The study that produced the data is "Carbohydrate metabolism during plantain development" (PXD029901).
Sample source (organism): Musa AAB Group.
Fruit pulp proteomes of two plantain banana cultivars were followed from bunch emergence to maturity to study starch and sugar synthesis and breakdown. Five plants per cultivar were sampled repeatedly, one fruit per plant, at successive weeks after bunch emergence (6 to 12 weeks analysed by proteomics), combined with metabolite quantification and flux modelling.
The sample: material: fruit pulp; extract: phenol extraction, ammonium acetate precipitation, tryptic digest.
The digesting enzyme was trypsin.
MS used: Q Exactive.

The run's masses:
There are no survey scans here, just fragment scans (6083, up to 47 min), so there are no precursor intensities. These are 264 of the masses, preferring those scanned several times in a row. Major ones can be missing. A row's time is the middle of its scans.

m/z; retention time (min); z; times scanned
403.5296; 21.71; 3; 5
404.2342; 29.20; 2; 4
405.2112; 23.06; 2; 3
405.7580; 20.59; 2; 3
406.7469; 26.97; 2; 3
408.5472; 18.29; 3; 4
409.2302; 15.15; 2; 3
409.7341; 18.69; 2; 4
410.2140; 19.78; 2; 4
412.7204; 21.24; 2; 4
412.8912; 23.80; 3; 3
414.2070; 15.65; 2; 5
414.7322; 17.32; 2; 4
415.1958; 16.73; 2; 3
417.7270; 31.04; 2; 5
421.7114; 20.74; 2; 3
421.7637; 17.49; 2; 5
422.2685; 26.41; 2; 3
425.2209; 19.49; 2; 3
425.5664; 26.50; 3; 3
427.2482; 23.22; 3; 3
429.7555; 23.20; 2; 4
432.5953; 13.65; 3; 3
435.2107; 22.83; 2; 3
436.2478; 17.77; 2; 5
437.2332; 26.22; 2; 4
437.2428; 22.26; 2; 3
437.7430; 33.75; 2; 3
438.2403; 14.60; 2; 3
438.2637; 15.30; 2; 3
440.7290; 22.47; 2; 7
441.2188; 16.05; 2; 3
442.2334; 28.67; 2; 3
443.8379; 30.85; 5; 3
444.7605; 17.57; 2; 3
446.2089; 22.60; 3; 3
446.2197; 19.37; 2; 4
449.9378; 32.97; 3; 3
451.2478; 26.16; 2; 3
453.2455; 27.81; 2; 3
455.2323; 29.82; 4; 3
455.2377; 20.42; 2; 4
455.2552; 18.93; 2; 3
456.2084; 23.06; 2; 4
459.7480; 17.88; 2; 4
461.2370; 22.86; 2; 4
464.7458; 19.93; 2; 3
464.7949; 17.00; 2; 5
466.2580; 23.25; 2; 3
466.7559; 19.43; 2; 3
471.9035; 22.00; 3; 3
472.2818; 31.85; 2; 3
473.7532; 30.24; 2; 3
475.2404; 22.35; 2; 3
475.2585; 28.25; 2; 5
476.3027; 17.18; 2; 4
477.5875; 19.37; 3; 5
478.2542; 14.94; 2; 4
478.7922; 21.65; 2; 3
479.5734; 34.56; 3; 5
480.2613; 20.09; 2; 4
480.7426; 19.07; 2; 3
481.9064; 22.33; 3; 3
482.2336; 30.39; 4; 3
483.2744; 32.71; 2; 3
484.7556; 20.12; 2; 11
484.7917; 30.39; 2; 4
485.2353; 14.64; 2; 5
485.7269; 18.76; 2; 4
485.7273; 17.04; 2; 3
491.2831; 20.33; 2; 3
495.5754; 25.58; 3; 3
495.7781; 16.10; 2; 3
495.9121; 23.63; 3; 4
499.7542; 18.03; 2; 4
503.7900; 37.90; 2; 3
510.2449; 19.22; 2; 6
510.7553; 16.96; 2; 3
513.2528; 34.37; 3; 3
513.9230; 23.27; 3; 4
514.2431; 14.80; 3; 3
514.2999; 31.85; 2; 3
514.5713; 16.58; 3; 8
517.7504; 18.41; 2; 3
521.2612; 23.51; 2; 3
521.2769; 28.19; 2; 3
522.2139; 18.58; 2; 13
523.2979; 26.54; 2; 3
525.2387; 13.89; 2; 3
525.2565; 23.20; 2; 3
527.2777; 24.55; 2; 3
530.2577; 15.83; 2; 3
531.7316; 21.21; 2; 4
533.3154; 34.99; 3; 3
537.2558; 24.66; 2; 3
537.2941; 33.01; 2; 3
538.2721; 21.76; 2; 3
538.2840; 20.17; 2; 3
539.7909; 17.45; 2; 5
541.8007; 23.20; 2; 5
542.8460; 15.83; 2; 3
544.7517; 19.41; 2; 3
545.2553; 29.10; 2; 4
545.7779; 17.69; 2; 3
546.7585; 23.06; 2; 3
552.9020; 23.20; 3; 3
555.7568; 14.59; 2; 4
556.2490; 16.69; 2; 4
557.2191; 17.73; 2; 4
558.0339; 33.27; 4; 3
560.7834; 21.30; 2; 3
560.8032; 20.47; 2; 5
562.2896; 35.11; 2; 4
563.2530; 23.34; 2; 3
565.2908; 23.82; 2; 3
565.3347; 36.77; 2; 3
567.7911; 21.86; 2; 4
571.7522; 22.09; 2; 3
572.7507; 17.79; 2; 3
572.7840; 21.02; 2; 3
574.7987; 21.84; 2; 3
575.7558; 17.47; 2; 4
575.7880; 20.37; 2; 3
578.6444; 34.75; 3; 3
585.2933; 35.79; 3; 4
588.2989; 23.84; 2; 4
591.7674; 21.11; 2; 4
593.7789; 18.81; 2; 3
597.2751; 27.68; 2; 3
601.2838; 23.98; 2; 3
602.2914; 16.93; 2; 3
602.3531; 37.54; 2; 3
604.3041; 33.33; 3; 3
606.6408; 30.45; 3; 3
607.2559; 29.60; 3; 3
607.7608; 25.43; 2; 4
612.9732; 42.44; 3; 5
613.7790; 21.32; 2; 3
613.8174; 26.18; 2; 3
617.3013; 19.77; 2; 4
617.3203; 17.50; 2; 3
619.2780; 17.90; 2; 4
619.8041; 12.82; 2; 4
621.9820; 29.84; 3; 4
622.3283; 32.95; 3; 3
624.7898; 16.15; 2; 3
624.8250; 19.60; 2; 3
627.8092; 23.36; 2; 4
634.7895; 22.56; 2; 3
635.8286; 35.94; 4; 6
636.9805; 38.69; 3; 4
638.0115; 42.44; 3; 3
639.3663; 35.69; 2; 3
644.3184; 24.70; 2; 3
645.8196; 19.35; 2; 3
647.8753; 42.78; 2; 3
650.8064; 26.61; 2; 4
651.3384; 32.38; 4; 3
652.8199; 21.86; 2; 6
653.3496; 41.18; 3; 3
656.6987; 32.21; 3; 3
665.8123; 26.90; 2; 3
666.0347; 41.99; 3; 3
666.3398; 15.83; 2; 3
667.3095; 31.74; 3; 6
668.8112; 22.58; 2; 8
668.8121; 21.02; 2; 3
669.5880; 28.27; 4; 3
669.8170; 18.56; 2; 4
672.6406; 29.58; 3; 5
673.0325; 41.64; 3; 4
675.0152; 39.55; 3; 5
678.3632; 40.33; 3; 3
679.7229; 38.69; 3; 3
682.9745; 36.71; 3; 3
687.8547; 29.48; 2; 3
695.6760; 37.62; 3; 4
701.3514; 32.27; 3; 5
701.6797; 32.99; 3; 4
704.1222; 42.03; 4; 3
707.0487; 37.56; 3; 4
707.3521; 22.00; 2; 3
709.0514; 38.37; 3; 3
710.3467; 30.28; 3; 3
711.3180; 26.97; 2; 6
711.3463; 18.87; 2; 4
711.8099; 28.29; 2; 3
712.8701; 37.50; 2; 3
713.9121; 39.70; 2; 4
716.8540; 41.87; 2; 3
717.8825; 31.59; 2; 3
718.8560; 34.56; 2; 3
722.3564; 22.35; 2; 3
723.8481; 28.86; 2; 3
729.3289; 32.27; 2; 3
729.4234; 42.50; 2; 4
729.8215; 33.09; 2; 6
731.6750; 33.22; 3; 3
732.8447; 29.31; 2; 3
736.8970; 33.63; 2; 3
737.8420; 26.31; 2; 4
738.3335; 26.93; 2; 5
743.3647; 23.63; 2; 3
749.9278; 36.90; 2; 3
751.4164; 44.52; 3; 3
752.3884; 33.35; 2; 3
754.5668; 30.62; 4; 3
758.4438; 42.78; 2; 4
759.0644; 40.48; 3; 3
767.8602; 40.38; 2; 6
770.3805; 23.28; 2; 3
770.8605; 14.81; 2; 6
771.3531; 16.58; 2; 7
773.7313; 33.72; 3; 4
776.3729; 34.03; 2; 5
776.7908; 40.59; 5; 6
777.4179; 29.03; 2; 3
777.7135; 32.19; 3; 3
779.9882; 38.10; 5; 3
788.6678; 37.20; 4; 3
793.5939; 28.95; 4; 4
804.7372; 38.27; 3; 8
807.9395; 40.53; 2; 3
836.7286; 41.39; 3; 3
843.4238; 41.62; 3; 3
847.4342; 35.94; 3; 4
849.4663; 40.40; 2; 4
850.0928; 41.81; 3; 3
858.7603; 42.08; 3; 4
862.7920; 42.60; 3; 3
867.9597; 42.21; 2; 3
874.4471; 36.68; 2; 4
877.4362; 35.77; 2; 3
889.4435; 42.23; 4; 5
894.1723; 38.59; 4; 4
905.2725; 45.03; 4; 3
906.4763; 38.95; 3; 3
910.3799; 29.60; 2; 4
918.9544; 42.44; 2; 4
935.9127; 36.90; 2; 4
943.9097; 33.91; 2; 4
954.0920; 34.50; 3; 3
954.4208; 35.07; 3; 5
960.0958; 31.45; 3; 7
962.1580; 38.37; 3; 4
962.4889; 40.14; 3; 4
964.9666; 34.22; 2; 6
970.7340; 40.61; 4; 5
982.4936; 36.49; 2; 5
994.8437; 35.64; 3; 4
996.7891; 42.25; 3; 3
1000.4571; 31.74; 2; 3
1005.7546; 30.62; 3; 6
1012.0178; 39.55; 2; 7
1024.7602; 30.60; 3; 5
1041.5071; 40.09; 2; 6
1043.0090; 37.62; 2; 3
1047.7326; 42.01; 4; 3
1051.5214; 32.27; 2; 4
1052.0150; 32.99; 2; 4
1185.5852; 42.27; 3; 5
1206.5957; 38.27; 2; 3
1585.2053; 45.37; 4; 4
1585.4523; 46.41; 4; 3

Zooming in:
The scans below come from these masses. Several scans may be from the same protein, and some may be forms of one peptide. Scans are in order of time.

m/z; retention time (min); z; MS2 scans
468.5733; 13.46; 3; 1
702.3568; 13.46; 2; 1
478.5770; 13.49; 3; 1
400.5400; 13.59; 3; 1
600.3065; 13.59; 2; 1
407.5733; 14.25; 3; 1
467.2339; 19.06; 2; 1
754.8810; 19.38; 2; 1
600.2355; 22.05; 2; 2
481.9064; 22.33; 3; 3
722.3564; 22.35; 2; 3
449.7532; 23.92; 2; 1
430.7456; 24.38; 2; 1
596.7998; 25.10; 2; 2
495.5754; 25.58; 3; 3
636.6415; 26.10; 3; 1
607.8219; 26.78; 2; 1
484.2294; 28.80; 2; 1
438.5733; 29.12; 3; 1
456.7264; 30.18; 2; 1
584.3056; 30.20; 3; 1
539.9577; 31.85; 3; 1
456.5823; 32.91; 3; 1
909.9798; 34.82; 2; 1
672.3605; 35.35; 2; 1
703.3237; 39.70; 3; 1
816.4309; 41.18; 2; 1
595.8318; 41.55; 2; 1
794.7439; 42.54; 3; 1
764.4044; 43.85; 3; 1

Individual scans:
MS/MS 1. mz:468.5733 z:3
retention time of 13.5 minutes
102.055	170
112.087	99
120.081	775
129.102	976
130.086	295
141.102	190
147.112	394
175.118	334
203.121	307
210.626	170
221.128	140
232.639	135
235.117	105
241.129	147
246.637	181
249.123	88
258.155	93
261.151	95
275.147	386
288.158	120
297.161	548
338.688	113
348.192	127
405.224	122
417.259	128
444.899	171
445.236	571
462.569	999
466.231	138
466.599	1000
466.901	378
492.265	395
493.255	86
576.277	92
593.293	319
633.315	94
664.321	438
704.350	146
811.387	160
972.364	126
Call: TRPHTFASNSGTK, probability 99%
Interpreted peaks: 112.087 = imm(R-17); 120.081 = imm(F); 129.102 = y1-18; 130.086 = y1-17; 147.112 = y1; 221.128 = int(TF-28); 235.117 = int(PH); 241.129 = b2-17; 246.637 = b4^2; 249.123 = int(TF); 258.155 = b2; 288.158 = y3-17; 297.161 = b5^2; 462.569 = p-18^3; 492.265 = b4; 593.293 = y6; 664.321 = y7; 811.387 = y8

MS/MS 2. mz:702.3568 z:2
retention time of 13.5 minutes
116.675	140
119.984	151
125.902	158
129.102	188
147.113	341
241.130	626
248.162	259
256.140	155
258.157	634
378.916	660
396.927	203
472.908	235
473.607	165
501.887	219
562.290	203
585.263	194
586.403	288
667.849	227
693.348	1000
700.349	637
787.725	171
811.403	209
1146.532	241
Same neutral mass as scan 1, in a different charge state and at about the same time. Recurring here: that scan's b2, y1 and y8.
Call: TRPHTFASNSGTK, probability 90%
Interpreted peaks: 129.102 = y1-18; 147.113 = y1; 241.130 = b2-17; 248.162 = y2; 258.157 = b2; 693.348 = p-18^2; 811.403 = y8

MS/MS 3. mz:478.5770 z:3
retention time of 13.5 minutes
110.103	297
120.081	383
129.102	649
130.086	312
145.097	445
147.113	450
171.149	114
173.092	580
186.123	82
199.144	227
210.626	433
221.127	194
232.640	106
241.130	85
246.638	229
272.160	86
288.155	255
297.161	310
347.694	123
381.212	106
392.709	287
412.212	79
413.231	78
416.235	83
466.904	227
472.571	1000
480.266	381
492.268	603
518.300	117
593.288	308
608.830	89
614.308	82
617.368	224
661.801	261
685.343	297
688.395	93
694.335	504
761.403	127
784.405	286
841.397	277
Call: TRPHTFTSNSGTK, probability 90%
Interpreted peaks: 120.081 = imm(F); 129.102 = y1-18; 130.086 = y1-17; 147.113 = y1; 241.130 = b2-17; 246.638 = b4^2; 288.155 = y3-17; 297.161 = b5^2; 412.212 = b7-18^2; 472.571 = p-18^3; 492.268 = b4; 593.288 = y6; 694.335 = y7; 841.397 = y8

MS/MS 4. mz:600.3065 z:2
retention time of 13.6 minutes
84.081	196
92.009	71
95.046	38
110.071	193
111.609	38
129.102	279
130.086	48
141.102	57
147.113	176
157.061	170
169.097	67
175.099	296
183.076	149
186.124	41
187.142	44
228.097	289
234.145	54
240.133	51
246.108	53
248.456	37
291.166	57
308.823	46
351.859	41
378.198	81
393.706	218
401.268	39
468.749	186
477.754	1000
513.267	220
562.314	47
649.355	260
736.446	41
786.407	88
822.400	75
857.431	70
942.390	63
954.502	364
Call: SSAPAHSAISGSK, probability 99%
Interpreted peaks: 84.081 = imm(K-17); 110.071 = imm(H); 129.102 = y1-18; 130.086 = y1-17; 141.102 = int(AP-28); 147.113 = y1; 157.061 = b2-18; 169.097 = int(AP); 228.097 = b3-18; 234.145 = y2; 240.133 = int(APA); 246.108 = b3; 291.166 = y3; 378.198 = y4; 393.706 = y8^2; 468.749 = y10-18^2; 477.754 = y10^2; 513.267 = y11^2; 562.314 = y6; 649.355 = y7; 786.407 = y8; 822.400 = b9; 857.431 = y9; 954.502 = y10

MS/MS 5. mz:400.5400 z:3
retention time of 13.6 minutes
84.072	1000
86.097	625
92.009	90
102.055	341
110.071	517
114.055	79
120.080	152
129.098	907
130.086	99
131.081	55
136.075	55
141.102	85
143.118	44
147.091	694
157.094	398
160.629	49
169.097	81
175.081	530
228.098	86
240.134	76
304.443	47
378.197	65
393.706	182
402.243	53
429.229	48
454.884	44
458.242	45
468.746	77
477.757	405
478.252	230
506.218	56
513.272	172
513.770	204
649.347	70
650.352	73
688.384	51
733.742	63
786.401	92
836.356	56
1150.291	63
The same neutral mass as scan 4, in a different charge state and at about the same time. Shared peaks include scan 4's y4, y7, y8, y8^2, y10^2 and y11^2.
Call: SSAPAHSAISGSK, probability 99%
Interpreted peaks: 86.097 = imm(L/I); 110.071 = imm(H); 130.086 = y1-17; 228.098 = b3-18; 240.134 = int(APA); 378.197 = y4; 393.706 = y8^2; 429.229 = y9^2; 468.746 = y10-18^2; 477.757 = y10^2; 513.272 = y11^2; 513.770 = y11^2+i; 649.347 = y7; 786.401 = y8

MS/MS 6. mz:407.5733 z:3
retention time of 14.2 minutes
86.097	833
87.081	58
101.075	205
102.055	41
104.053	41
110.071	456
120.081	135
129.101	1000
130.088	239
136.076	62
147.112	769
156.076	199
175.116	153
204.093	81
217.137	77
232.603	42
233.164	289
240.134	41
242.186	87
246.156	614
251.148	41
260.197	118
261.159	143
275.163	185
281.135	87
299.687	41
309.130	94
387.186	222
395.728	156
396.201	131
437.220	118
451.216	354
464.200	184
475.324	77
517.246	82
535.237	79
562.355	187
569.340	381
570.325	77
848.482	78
Call: KLMAGSASTVKK, probability 99%
Interpreted peaks: 86.097 = imm(L/I); 104.053 = imm(M); 129.101 = y1-18; 130.088 = y1-17; 147.112 = y1; 242.186 = b2; 251.148 = b5^2; 475.324 = y4; 562.355 = y5; 848.482 = y9

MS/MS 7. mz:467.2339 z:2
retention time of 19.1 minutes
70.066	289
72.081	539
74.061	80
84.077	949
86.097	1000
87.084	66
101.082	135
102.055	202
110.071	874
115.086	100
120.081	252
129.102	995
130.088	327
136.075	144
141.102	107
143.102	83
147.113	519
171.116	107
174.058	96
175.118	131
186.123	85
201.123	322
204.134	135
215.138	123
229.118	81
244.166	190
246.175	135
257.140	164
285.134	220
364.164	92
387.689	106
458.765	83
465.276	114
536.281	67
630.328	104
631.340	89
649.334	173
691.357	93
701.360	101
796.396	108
Call: HFLTAC(+57.02)GK, probability 99%
Interpreted peaks: 74.061 = imm(T); 86.097 = imm(L/I); 110.071 = imm(H); 120.081 = imm(F); 129.102 = y1-18; 130.088 = y1-17; 147.113 = y1; 186.123 = y2-18; 204.134 = y2; 215.138 = int(LT); 257.140 = a2; 285.134 = b2; 364.164 = y3; 649.334 = y6; 796.396 = y7

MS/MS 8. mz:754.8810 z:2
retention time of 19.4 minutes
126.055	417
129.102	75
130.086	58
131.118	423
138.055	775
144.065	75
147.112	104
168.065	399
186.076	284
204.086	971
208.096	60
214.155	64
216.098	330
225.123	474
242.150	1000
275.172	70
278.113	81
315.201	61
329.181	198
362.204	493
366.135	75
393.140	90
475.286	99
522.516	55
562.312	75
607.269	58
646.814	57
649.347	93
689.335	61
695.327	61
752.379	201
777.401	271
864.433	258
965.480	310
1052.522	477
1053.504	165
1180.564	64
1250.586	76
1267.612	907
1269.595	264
Call: IQSQSTSGASSISQK, probability 99%
Interpreted peaks: 129.102 = y1-18; 130.086 = y1-17; 147.112 = y1; 214.155 = a2; 216.098 = int(QS); 225.123 = b2-17; 242.150 = b2; 275.172 = y2; 329.181 = b3; 362.204 = y3; 475.286 = y4; 562.312 = y5; 649.347 = y6; 689.335 = y14-18^2; 777.401 = y8; 864.433 = y9; 965.480 = y10; 1052.522 = y11; 1180.564 = y12; 1250.586 = y13-17; 1267.612 = y13

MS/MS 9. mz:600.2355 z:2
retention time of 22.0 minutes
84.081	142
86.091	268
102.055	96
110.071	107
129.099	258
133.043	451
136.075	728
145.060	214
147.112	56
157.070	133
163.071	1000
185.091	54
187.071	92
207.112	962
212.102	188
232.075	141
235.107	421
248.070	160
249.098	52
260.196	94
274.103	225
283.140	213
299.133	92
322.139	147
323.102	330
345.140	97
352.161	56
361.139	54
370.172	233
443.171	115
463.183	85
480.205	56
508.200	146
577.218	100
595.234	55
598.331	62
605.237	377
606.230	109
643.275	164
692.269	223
Call: AYSGESPNAC(+57.02)SG, probability 99%
Interpreted peaks: 102.055 = imm(E); 133.043 = imm(C(cam)); 136.075 = imm(Y); 145.060 = y2-18; 163.071 = y2; 185.091 = int(SP); 187.071 = int(GE); 207.112 = a2; 212.102 = int(PN); 232.075 = int(AC(+57.02)); 235.107 = b2; 248.070 = int(C(+57.02)S); 274.103 = int(SGE); 283.140 = int(PNA); 299.133 = int(SPN); 322.139 = b3; 323.102 = y3; 370.172 = int(SPNA); 443.171 = int(PNAC(+57.02)); 480.205 = a5; 508.200 = b5; 577.218 = b6-18; 595.234 = b6; 605.237 = y6; 692.269 = y7

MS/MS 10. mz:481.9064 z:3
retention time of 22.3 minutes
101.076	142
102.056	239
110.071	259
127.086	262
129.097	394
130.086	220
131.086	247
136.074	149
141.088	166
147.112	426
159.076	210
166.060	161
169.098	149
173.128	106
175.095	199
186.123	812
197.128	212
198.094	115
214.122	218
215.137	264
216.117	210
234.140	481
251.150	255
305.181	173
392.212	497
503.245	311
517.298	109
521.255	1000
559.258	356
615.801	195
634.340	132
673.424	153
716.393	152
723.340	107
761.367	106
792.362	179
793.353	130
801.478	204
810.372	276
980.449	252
Call: NVIHGSDSIESASK, probability 99%
Interpreted peaks: 102.056 = imm(E); 110.071 = imm(H); 130.086 = y1-17; 147.112 = y1; 159.076 = int(SA); 186.123 = a2; 251.150 = int(IH); 305.181 = y3; 392.212 = y4; 503.245 = y5-18; 521.255 = y5; 559.258 = y11^2; 615.801 = y12^2; 634.340 = y6; 723.340 = b7; 792.362 = b8-18; 793.353 = b8-17; 810.372 = b8; 980.449 = y10

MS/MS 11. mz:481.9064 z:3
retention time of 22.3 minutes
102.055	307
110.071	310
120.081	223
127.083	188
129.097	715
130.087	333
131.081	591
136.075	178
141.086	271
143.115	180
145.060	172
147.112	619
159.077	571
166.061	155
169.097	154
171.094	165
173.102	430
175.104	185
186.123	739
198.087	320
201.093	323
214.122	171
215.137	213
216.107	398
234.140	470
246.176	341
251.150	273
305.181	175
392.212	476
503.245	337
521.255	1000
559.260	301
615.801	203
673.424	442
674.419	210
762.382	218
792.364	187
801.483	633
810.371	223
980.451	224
The same precursor as scan 10 and at about the same time. Recurring here: that scan's b8, y1, y3, y4, y5, y10, y11^2 and y12^2.
Call: NVIHGSDSIESASK, probability 99%
Interpreted peaks: 102.055 = imm(E); 110.071 = imm(H); 130.087 = y1-17; 131.081 = int(SA-28); 145.060 = int(GS); 147.112 = y1; 159.077 = int(SA); 186.123 = a2; 214.122 = b2; 234.140 = y2; 251.150 = int(IH); 305.181 = y3; 392.212 = y4; 503.245 = y5-18; 521.255 = y5; 559.260 = y11^2; 615.801 = y12^2; 792.364 = b8-18; 810.371 = b8; 980.451 = y10

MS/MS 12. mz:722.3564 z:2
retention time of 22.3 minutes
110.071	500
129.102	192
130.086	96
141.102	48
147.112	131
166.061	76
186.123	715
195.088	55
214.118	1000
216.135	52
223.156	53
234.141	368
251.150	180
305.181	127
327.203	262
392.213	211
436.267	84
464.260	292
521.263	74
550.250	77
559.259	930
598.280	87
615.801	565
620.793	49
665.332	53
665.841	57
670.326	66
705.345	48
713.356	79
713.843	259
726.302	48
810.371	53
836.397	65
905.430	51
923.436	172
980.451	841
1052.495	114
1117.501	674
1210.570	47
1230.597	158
The same neutral mass as scan 10, in a different charge state and at about the same time. Shared peaks include scan 10's b8, y1, y3, y4, y10, y11^2 and y12^2.
Call: NVIHGSDSIESASK, probability 99%
Interpreted peaks: 110.071 = imm(H); 129.102 = y1-18; 130.086 = y1-17; 147.112 = y1; 186.123 = a2; 195.088 = int(HG); 214.118 = b2; 216.135 = y2-18; 223.156 = int(IH-28); 234.141 = y2; 251.150 = int(IH); 305.181 = y3; 327.203 = b3; 392.213 = y4; 436.267 = a4; 464.260 = b4; 550.250 = y11-18^2; 559.259 = y11^2; 615.801 = y12^2; 665.332 = y13^2; 713.356 = p-18^2; 713.843 = p-17^2; 810.371 = b8; 836.397 = y8; 923.436 = y9; 980.451 = y10; 1052.495 = b10; 1117.501 = y11; 1210.570 = b12; 1230.597 = y12

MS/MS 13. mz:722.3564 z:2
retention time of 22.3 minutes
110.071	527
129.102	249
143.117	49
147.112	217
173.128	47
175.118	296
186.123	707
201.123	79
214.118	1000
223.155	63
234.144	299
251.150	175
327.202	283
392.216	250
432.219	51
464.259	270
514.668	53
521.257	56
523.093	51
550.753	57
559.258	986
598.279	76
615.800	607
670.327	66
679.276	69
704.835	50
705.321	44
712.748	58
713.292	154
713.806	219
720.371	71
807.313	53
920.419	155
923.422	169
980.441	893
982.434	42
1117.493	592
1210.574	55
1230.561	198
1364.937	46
Same precursor as scan 12 and at about the same time. Recurring here: that scan's y1, y2, y4, y9, y10, y11, y11^2 and y12^2.
Call: NVIHGSDSIESASK, probability 99%
Interpreted peaks: 110.071 = imm(H); 129.102 = y1-18; 147.112 = y1; 173.128 = int(SI-28); 186.123 = a2; 201.123 = int(SI); 214.118 = b2; 223.155 = int(IH-28); 234.144 = y2; 251.150 = int(IH); 327.202 = b3; 392.216 = y4; 464.259 = b4; 521.257 = y5; 550.753 = y11-17^2; 559.258 = y11^2; 615.800 = y12^2; 705.321 = b7-18; 923.422 = y9; 980.441 = y10; 1117.493 = y11; 1210.574 = b12

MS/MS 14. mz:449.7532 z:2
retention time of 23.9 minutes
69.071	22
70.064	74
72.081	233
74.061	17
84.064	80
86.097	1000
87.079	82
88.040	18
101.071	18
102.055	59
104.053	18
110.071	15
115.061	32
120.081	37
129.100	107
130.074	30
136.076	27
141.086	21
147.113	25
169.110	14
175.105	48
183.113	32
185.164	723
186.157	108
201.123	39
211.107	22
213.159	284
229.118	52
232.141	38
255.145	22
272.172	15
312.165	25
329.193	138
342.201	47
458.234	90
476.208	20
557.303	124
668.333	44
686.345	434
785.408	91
Call: IVEVEGPR, probability 99%
Interpreted peaks: 70.064 = imm(P); 72.081 = imm(V); 86.097 = imm(L/I); 102.055 = imm(E); 185.164 = a2; 201.123 = int(VE-28); 211.107 = int(VE-18); 213.159 = b2; 229.118 = int(VE); 255.145 = y2-17; 272.172 = y2; 312.165 = y3-17; 329.193 = y3; 342.201 = b3; 458.234 = y4; 557.303 = y5; 668.333 = y6-18; 686.345 = y6; 785.408 = y7

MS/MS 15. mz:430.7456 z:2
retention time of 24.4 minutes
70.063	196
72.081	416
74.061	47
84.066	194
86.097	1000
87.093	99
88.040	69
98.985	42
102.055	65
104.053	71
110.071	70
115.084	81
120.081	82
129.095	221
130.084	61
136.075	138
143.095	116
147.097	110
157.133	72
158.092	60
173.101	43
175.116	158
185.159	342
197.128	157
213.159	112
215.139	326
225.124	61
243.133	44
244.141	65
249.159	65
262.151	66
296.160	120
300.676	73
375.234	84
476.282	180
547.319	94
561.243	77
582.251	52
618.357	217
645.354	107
Call: EIAATLSR, probability 99%
Interpreted peaks: 74.061 = imm(T); 86.097 = imm(L/I); 102.055 = a1; 158.092 = y1-17; 175.116 = y1; 215.139 = a2; 225.124 = b2-18; 243.133 = b2; 244.141 = y2-18; 262.151 = y2; 296.160 = b3-18; 300.676 = y6-18^2; 375.234 = y3; 476.282 = y4; 547.319 = y5; 618.357 = y6

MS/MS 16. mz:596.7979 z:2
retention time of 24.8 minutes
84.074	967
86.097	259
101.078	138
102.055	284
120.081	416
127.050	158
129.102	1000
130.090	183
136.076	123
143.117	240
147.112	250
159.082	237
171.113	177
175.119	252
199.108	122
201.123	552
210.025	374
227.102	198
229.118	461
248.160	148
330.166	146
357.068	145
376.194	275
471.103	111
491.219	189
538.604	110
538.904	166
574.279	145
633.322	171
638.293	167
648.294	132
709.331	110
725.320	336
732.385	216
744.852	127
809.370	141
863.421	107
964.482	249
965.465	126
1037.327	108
Call: VETMVQDATAK, probability 99%
Interpreted peaks: 102.055 = imm(E); 129.102 = y1-18; 147.112 = y1; 201.123 = a2; 229.118 = b2; 330.166 = b3; 633.322 = y6; 732.385 = y7; 863.421 = y8; 964.482 = y9

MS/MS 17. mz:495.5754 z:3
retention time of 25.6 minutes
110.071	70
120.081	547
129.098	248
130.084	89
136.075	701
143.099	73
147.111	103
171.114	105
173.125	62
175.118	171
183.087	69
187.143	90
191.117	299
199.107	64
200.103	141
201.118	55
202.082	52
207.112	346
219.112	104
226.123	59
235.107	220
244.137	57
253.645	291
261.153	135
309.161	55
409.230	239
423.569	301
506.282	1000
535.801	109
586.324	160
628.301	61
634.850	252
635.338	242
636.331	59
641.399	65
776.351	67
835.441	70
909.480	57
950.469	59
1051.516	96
Call: YAAQTDSLEPPHR, probability 99%
Interpreted peaks: 110.071 = imm(H); 136.075 = imm(Y); 175.118 = y1; 200.103 = int(AQ); 207.112 = a2; 235.107 = b2; 253.645 = y4^2; 309.161 = y5-18^2; 409.230 = y3; 506.282 = y4; 835.441 = y7; 950.469 = y8; 1051.516 = y9

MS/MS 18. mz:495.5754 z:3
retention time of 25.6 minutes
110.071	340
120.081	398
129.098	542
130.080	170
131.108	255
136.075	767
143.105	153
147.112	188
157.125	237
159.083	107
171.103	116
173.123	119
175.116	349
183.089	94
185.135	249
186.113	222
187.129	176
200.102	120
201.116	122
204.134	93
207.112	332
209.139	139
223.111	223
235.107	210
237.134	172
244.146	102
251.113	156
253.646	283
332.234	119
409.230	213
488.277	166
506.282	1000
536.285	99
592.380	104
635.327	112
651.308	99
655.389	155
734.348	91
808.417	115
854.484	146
Same precursor as scan 17 and at about the same time. Recurring here: scan 17's b2, y1, y3, y4 and y4^2.
Call: YAAQTDSLEPPHR, probability 90%
Interpreted peaks: 110.071 = imm(H); 136.075 = imm(Y); 175.116 = y1; 200.102 = int(AQ); 207.112 = a2; 235.107 = b2; 253.646 = y4^2; 409.230 = y3; 506.282 = y4; 635.327 = y5

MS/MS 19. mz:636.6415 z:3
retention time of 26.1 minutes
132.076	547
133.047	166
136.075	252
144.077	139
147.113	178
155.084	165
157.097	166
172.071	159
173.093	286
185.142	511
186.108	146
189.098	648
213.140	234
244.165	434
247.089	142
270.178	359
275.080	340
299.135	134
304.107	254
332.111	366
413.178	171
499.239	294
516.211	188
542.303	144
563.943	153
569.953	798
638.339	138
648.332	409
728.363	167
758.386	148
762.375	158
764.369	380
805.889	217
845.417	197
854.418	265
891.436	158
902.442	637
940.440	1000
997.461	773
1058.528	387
Call: EAPSNNPGLHTQLDDATK, probability 90%
Interpreted peaks: 147.113 = y1; 173.093 = a2; 648.332 = y12^2; 762.375 = y14^2; 805.889 = y15^2; 845.417 = y16-18^2; 854.418 = y16^2; 891.436 = y8

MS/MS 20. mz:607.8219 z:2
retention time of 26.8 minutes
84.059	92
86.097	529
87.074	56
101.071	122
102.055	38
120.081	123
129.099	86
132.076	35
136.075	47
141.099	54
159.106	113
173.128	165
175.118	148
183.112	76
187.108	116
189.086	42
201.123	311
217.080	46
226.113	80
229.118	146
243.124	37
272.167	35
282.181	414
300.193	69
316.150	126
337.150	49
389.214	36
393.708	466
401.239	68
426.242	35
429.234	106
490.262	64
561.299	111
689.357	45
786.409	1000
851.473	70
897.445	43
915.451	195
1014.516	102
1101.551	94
Call: ISVEPQATVDR, probability 99%
Interpreted peaks: 86.097 = imm(L/I); 101.071 = imm(Q); 102.055 = imm(E); 173.128 = a2; 175.118 = y1; 183.112 = b2-18; 187.108 = int(SV); 201.123 = b2; 229.118 = int(VE); 282.181 = b3-18; 300.193 = b3; 316.150 = int(SVE); 389.214 = y3; 393.708 = y7^2; 401.239 = a4; 429.234 = b4; 490.262 = y4; 561.299 = y5; 689.357 = y6; 786.409 = y7; 897.445 = y8-18; 915.451 = y8; 1014.516 = y9; 1101.551 = y10

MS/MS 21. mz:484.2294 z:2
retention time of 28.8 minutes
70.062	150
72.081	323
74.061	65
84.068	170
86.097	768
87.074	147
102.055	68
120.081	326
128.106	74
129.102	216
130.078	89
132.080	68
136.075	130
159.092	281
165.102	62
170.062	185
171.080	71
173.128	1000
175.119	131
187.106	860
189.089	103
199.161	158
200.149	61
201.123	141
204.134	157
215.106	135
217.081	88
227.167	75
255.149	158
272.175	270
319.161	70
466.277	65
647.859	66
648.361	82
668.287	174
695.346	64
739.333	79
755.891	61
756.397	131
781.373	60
Call: WIDAYDGK, probability 98%
Interpreted peaks: 86.097 = imm(L/I); 129.102 = y1-18; 136.075 = imm(Y); 159.092 = imm(W); 187.106 = y2-17; 204.134 = y2; 272.175 = a2; 319.161 = y3; 668.287 = y6; 781.373 = y7

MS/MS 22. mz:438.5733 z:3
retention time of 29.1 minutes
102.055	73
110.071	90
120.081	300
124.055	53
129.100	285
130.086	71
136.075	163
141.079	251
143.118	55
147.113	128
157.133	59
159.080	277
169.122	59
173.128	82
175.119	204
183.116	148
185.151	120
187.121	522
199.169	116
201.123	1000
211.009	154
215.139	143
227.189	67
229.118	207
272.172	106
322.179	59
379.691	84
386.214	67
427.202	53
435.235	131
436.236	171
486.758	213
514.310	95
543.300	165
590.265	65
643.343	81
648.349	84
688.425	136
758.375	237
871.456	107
Call: DLLTLDEKNPR, probability 99%
Interpreted peaks: 102.055 = imm(E); 175.119 = y1; 201.123 = a2; 215.139 = int(LT); 229.118 = b2; 272.172 = y2; 322.179 = y5^2; 379.691 = y6^2; 386.214 = y3; 436.236 = y7^2; 486.758 = y8^2; 514.310 = y4; 543.300 = y9^2; 643.343 = y5; 758.375 = y6; 871.456 = y7

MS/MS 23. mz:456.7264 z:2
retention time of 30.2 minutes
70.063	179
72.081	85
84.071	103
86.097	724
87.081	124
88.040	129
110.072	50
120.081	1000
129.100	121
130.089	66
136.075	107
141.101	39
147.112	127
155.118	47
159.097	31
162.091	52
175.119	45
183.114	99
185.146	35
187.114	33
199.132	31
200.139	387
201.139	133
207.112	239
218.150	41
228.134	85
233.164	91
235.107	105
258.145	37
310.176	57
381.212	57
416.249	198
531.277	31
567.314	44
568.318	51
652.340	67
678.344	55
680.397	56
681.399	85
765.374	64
Call: FSFDPTAK, probability 99%
Interpreted peaks: 70.063 = imm(P); 88.040 = imm(D); 120.081 = imm(F); 129.100 = y1-18; 147.112 = y1; 200.139 = y2-18; 207.112 = a2; 218.150 = y2; 235.107 = b2; 416.249 = y4; 531.277 = y5; 678.344 = y6; 765.374 = y7

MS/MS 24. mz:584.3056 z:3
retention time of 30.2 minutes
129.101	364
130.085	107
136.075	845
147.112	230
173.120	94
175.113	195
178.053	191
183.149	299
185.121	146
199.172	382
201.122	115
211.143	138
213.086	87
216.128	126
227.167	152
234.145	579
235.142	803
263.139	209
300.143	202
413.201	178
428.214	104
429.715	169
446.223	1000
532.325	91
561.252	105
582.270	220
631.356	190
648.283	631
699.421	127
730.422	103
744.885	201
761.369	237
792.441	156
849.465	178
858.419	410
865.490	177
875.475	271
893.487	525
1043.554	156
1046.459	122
Call: YVIRPYTPISDPDSK, probability 99%
Interpreted peaks: 129.101 = y1-18; 130.085 = y1-17; 136.075 = imm(Y); 147.112 = y1; 183.149 = int(PI-28); 201.122 = int(IS); 211.143 = int(PI); 213.086 = int(DP); 234.145 = y2; 235.142 = a2; 263.139 = b2; 413.201 = int(PISD); 428.214 = y4-18; 429.715 = y8^2; 446.223 = y4; 532.325 = b4; 561.252 = y5; 648.283 = y6; 744.885 = y13^2; 761.369 = y7; 792.441 = b6; 858.419 = y8; 865.490 = a7; 875.475 = b7-18; 893.487 = b7

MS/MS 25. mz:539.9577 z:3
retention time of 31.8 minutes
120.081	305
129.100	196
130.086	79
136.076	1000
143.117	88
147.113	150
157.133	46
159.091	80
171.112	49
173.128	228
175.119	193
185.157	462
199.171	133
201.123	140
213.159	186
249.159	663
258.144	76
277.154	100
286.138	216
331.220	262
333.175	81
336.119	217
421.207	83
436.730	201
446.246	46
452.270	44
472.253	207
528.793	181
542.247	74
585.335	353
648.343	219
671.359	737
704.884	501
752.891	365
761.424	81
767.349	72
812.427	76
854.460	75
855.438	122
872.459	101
Call: IYGDIIAPTIDDRR, probability 99%
Interpreted peaks: 136.076 = imm(Y); 175.119 = y1; 249.159 = a2; 277.154 = b2; 286.138 = int(GDI); 331.220 = y2; 336.119 = int(YGD); 436.730 = y7^2; 446.246 = y3; 472.253 = y8^2; 528.793 = y9^2; 542.247 = int(PTIDD); 585.335 = y10^2; 671.359 = y12^2; 752.891 = y13^2; 855.438 = y7-17; 872.459 = y7

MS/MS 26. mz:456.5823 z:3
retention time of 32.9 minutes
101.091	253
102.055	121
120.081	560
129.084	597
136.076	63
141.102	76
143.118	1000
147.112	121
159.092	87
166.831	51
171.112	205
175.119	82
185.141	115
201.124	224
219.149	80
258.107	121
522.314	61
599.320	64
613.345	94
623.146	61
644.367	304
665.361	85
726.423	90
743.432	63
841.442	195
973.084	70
Call: GLGAEVDLFYRK, probability 90%
Interpreted peaks: 102.055 = imm(E); 120.081 = imm(F); 136.076 = imm(Y); 143.118 = a2; 147.112 = y1; 171.112 = b2; 258.107 = int(GAE); 599.320 = y10^2; 613.345 = y4; 726.423 = y5; 841.442 = y6

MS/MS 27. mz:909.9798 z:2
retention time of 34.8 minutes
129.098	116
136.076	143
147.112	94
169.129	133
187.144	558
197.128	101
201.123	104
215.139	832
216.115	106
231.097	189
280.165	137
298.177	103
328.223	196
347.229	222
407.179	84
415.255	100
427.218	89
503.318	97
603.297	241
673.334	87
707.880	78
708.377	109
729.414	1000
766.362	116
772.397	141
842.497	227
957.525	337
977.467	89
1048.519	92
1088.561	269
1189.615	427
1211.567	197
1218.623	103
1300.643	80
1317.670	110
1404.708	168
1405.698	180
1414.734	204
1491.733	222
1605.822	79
Call: TILSSQTMDIPEGVTVK, probability 99%
Interpreted peaks: 147.112 = y1; 187.144 = a2; 197.128 = b2-18; 201.123 = int(LS); 215.139 = b2; 328.223 = b3; 347.229 = y3; 415.255 = b4; 503.318 = y5; 729.414 = y7; 842.497 = y8; 957.525 = y9; 977.467 = b9; 1088.561 = y10; 1189.615 = y11; 1300.643 = y12-17; 1317.670 = y12; 1404.708 = y13; 1491.733 = y14

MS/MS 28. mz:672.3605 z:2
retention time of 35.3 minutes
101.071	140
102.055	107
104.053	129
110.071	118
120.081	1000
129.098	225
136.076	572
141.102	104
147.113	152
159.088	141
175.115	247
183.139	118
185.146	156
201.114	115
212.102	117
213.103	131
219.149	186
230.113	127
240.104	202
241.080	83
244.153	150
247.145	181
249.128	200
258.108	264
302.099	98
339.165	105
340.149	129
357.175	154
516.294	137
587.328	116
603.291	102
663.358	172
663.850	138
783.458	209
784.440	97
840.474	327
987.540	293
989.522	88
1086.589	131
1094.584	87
Call: QEVFGPVAPLMR, probability 99%
Interpreted peaks: 101.071 = a1; 102.055 = imm(E); 104.053 = imm(M); 120.081 = imm(F); 219.149 = int(VF-28); 230.113 = a2; 241.080 = b2-17; 247.145 = int(VF); 258.108 = b2; 339.165 = b3-18; 340.149 = b3-17; 357.175 = b3; 516.294 = y4; 587.328 = y5; 663.358 = p-18^2; 663.850 = p-17^2; 783.458 = y7; 840.474 = y8; 987.540 = y9

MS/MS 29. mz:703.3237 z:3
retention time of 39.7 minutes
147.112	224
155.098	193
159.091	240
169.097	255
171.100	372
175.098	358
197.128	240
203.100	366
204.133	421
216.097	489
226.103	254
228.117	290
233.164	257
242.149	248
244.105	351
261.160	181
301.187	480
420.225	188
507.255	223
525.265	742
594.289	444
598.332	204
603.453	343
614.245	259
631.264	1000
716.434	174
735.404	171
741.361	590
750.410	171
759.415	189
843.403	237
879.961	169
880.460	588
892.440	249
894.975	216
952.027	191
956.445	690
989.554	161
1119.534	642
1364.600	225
Call: NETTNAISSAYNTFSSWSK, probability 90%
Interpreted peaks: 147.112 = y1; 159.091 = imm(W); 216.097 = a2; 420.225 = y3; 507.255 = y4; 594.289 = y5; 614.245 = b6-17; 631.264 = b6; 741.361 = y6; 956.445 = y8; 1364.600 = y12

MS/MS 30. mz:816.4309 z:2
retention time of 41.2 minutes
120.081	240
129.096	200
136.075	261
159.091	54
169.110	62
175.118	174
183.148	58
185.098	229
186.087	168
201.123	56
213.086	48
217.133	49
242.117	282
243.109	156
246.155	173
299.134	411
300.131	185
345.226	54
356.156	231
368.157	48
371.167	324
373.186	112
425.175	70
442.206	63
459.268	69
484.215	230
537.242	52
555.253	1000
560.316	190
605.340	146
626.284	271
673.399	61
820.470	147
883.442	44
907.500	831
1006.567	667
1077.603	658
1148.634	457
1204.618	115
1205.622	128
Call: (+42.01)-AAGGGQAAVSFLTNVAR, probability 99%
Interpreted peaks: 120.081 = imm(F); 175.118 = y1; 186.087 = int(GQ); 243.109 = int(GGQ); 246.155 = y2; 299.134 = b4; 300.131 = int(GGGQ); 345.226 = y3; 356.156 = b5; 459.268 = y4; 484.215 = b6; 537.242 = b7-18; 555.253 = b7; 560.316 = y5; 626.284 = b8; 673.399 = y6; 820.470 = y7; 907.500 = y8; 1006.567 = y9; 1077.603 = y10; 1148.634 = y11

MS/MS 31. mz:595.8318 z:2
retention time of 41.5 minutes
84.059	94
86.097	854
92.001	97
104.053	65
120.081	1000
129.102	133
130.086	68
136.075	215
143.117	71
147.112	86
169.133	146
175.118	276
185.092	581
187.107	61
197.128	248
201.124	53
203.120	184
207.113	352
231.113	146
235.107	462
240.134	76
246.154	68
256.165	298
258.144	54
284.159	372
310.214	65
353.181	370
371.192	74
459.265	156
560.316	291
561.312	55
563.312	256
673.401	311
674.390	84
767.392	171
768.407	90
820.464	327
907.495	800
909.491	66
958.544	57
Against scan 30, this peptide measures about 441.20 Da lighter. The peaks in common include scan 30's y1, y2, y4, y5, y6, y7 and y8. Moved by the same mass: that scan's b8 to 185.092 (b2 here).
Call: (+42.01)-AAVSFLTNVAR, probability 99%
Interpreted peaks: 86.097 = imm(L/I); 120.081 = imm(F); 175.118 = y1; 185.092 = b2; 187.107 = int(VS); 207.113 = int(SF-28); 235.107 = int(SF); 240.134 = int(AVS-18); 246.154 = y2; 256.165 = a3; 258.144 = int(AVS); 284.159 = b3; 353.181 = b4-18; 371.192 = b4; 459.265 = y4; 560.316 = y5; 673.401 = y6; 820.464 = y7; 907.495 = y8

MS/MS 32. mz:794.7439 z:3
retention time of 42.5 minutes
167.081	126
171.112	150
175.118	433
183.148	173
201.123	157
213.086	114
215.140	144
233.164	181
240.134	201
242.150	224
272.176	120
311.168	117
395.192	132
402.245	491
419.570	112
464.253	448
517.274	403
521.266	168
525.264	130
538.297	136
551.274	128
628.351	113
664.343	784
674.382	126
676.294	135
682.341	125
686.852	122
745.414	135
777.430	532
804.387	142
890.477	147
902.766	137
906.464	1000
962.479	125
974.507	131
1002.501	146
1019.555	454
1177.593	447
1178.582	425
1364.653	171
Call: GIAFIKDPDGYWIEIFDLNR, probability 99%
Interpreted peaks: 171.112 = b2; 175.118 = y1; 213.086 = int(DP); 242.150 = b3; 402.245 = y3; 517.274 = y4; 664.343 = y5; 682.341 = b12^2; 745.414 = b7; 777.430 = y6; 906.464 = y7; 1019.555 = y8; 1177.593 = b11

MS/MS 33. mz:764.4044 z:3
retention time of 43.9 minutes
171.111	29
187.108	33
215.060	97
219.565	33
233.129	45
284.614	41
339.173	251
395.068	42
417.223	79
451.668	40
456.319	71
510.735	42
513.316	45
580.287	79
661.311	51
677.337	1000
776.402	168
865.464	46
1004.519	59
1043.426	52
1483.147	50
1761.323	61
Call: IFDDGLISIVDVDLVPYGNAR, probability 90%
Interpreted peaks: 339.173 = y6^2; 417.223 = y4; 580.287 = y5; 661.311 = b6; 677.337 = y6; 776.402 = y7; 1004.519 = y9

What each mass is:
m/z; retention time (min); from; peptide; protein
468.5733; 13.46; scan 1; TRPHTFASNSGTK; a variant or close relative of Prohibitin (A0A9E7GQG7)
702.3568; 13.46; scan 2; TRPHTFASNSGTK; a variant or close relative of Prohibitin (A0A9E7GQG7)
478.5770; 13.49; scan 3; TRPHTFTSNSGTK; Prohibitin (A0A9E7GQG7)
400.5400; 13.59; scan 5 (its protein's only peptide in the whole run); SSAPAHSAISGSK; ornithine carbamoyltransferase (A0A804JEU1) (rests on one peptide)
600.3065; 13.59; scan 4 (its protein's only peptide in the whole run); SSAPAHSAISGSK; ornithine carbamoyltransferase (A0A804JEU1) (rests on one peptide)
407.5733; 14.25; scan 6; KLMAGSASTVKK; Succinate-semialdehyde dehydrogenase (A0A8D7A0M4)
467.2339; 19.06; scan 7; HFLTAC(+57.02)GK; Bifunctional aspartate aminotransferase and glutamate/aspartate-prephenate aminotransferase (A0A804J9J0)
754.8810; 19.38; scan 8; IQSQSTSGASSISQK; Bifunctional aspartate aminotransferase and glutamate/aspartate-prephenate aminotransferase (A0A804J9J0)
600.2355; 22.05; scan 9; AYSGESPNAC(+57.02)SG; (wild Malaysian banana) hypothetical protein (A0A804KKP1)
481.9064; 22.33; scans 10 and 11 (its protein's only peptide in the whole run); NVIHGSDSIESASK; Nucleoside diphosphate kinase (A0A804J6N3) (rests on one peptide)
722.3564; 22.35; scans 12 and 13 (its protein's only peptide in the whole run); NVIHGSDSIESASK; Nucleoside diphosphate kinase (A0A804J6N3) (rests on one peptide)
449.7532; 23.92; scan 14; IVEVEGPR; (wild Malaysian banana) hypothetical protein (A0A804J7H1)
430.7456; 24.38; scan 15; EIAATLSR; Prohibitin (A0A9E7GQG7)
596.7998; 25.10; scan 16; VETMVQDATAK; Succinate-semialdehyde dehydrogenase (A0A8D7A0M4)
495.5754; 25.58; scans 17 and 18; YAAQTDSLEPPHR; (wild Malaysian banana) hypothetical protein (A0A804KKP1)
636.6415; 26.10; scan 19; EAPSNNPGLHTQLDDATK; Lactoylglutathione lyase (A0A8D7FP68)
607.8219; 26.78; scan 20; ISVEPQATVDR; Succinate-semialdehyde dehydrogenase (A0A8D7A0M4)
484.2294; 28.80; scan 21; WIDAYDGK; Succinate-semialdehyde dehydrogenase (A0A8D7A0M4)
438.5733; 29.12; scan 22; DLLTLDEKNPR; 30S ribosomal protein S4, chloroplastic (M0TP59)
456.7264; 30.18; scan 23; FSFDPTAK; NADH-cytochrome b5 reductase (A0A804KYI8)
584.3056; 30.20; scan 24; YVIRPYTPISDPDSK; NADH-cytochrome b5 reductase (A0A804KYI8)
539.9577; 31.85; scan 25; IYGDIIAPTIDDRR; Succinate-semialdehyde dehydrogenase (A0A8D7A0M4)
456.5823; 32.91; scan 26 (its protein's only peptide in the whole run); GLGAEVDLFYRK; Glutathione reductase (A0A804HQ99) (rests on one peptide)
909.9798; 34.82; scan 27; TILSSQTMDIPEGVTVK; (wild Malaysian banana) hypothetical protein (A0A804J7H1)
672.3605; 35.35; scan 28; QEVFGPVAPLMR; Succinate-semialdehyde dehydrogenase (A0A8D7A0M4)
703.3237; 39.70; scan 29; NETTNAISSAYNTFSSWSK; Succinate-semialdehyde dehydrogenase (A0A8D7A0M4)
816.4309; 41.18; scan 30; (+42.01)-AAGGGQAAVSFLTNVAR; Prohibitin (A0A9E7GQG7)
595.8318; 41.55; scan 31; (+42.01)-AAVSFLTNVAR; Prohibitin (A0A9E7GQG7)
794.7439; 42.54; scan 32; GIAFIKDPDGYWIEIFDLNR; Lactoylglutathione lyase (A0A8D7FP68)
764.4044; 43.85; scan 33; IFDDGLISIVDVDLVPYGNAR; (wild Malaysian banana) hypothetical protein (A0A804KKP1)

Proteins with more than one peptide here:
- Scans 1, 2, 3, 15, 30 and 31: 5 peptides of Prohibitin (MUK42_12670, A0A9E7GQG7, Musa troglodytarum) or of its close relatives.
- Scans 6, 16, 20, 21, 25, 28 and 29: 7 peptides of Succinate-semialdehyde dehydrogenase (GSMUA_281110.1, A0A8D7A0M4, Musa acuminata). These scans cover residues 56-66, 83-90, 112-130, 190-203, 304-315, 405-415 and 450-461 of its 551 residues.
- Scans 7 and 8: 2 peptides of Bifunctional aspartate aminotransferase and glutamate/aspartate-prephenate aminotransferase (GSMUA_280360.1, A0A804J9J0, Musa acuminata). These scans cover residues 323-345 of its 475 residues.
- Scans 9, 17, 18 and 33: 3 peptides of (wild Malaysian banana) hypothetical protein (GSMUA_235810.1, A0A804KKP1, Musa acuminata). These scans cover residues 58-78, 161-173 and 199-210 of its 249 residues.
- Scans 14 and 27: 2 peptides of (wild Malaysian banana) hypothetical protein (GSMUA_274800.1, A0A804J7H1, Musa acuminata). These scans cover residues 3-19 and 24-31 of its 190 residues.
- Scans 19 and 32: 2 peptides of Lactoylglutathione lyase (GSMUA_23520.1, A0A8D7FP68, Musa acuminata). These scans cover residues 56-73 and 206-225 of its 234 residues.
- Scans 23 and 24: 2 peptides of NADH-cytochrome b5 reductase (GSMUA_323790.1, A0A804KYI8, Musa acuminata). These scans cover residues 101-108 and 133-147 of its 331 residues.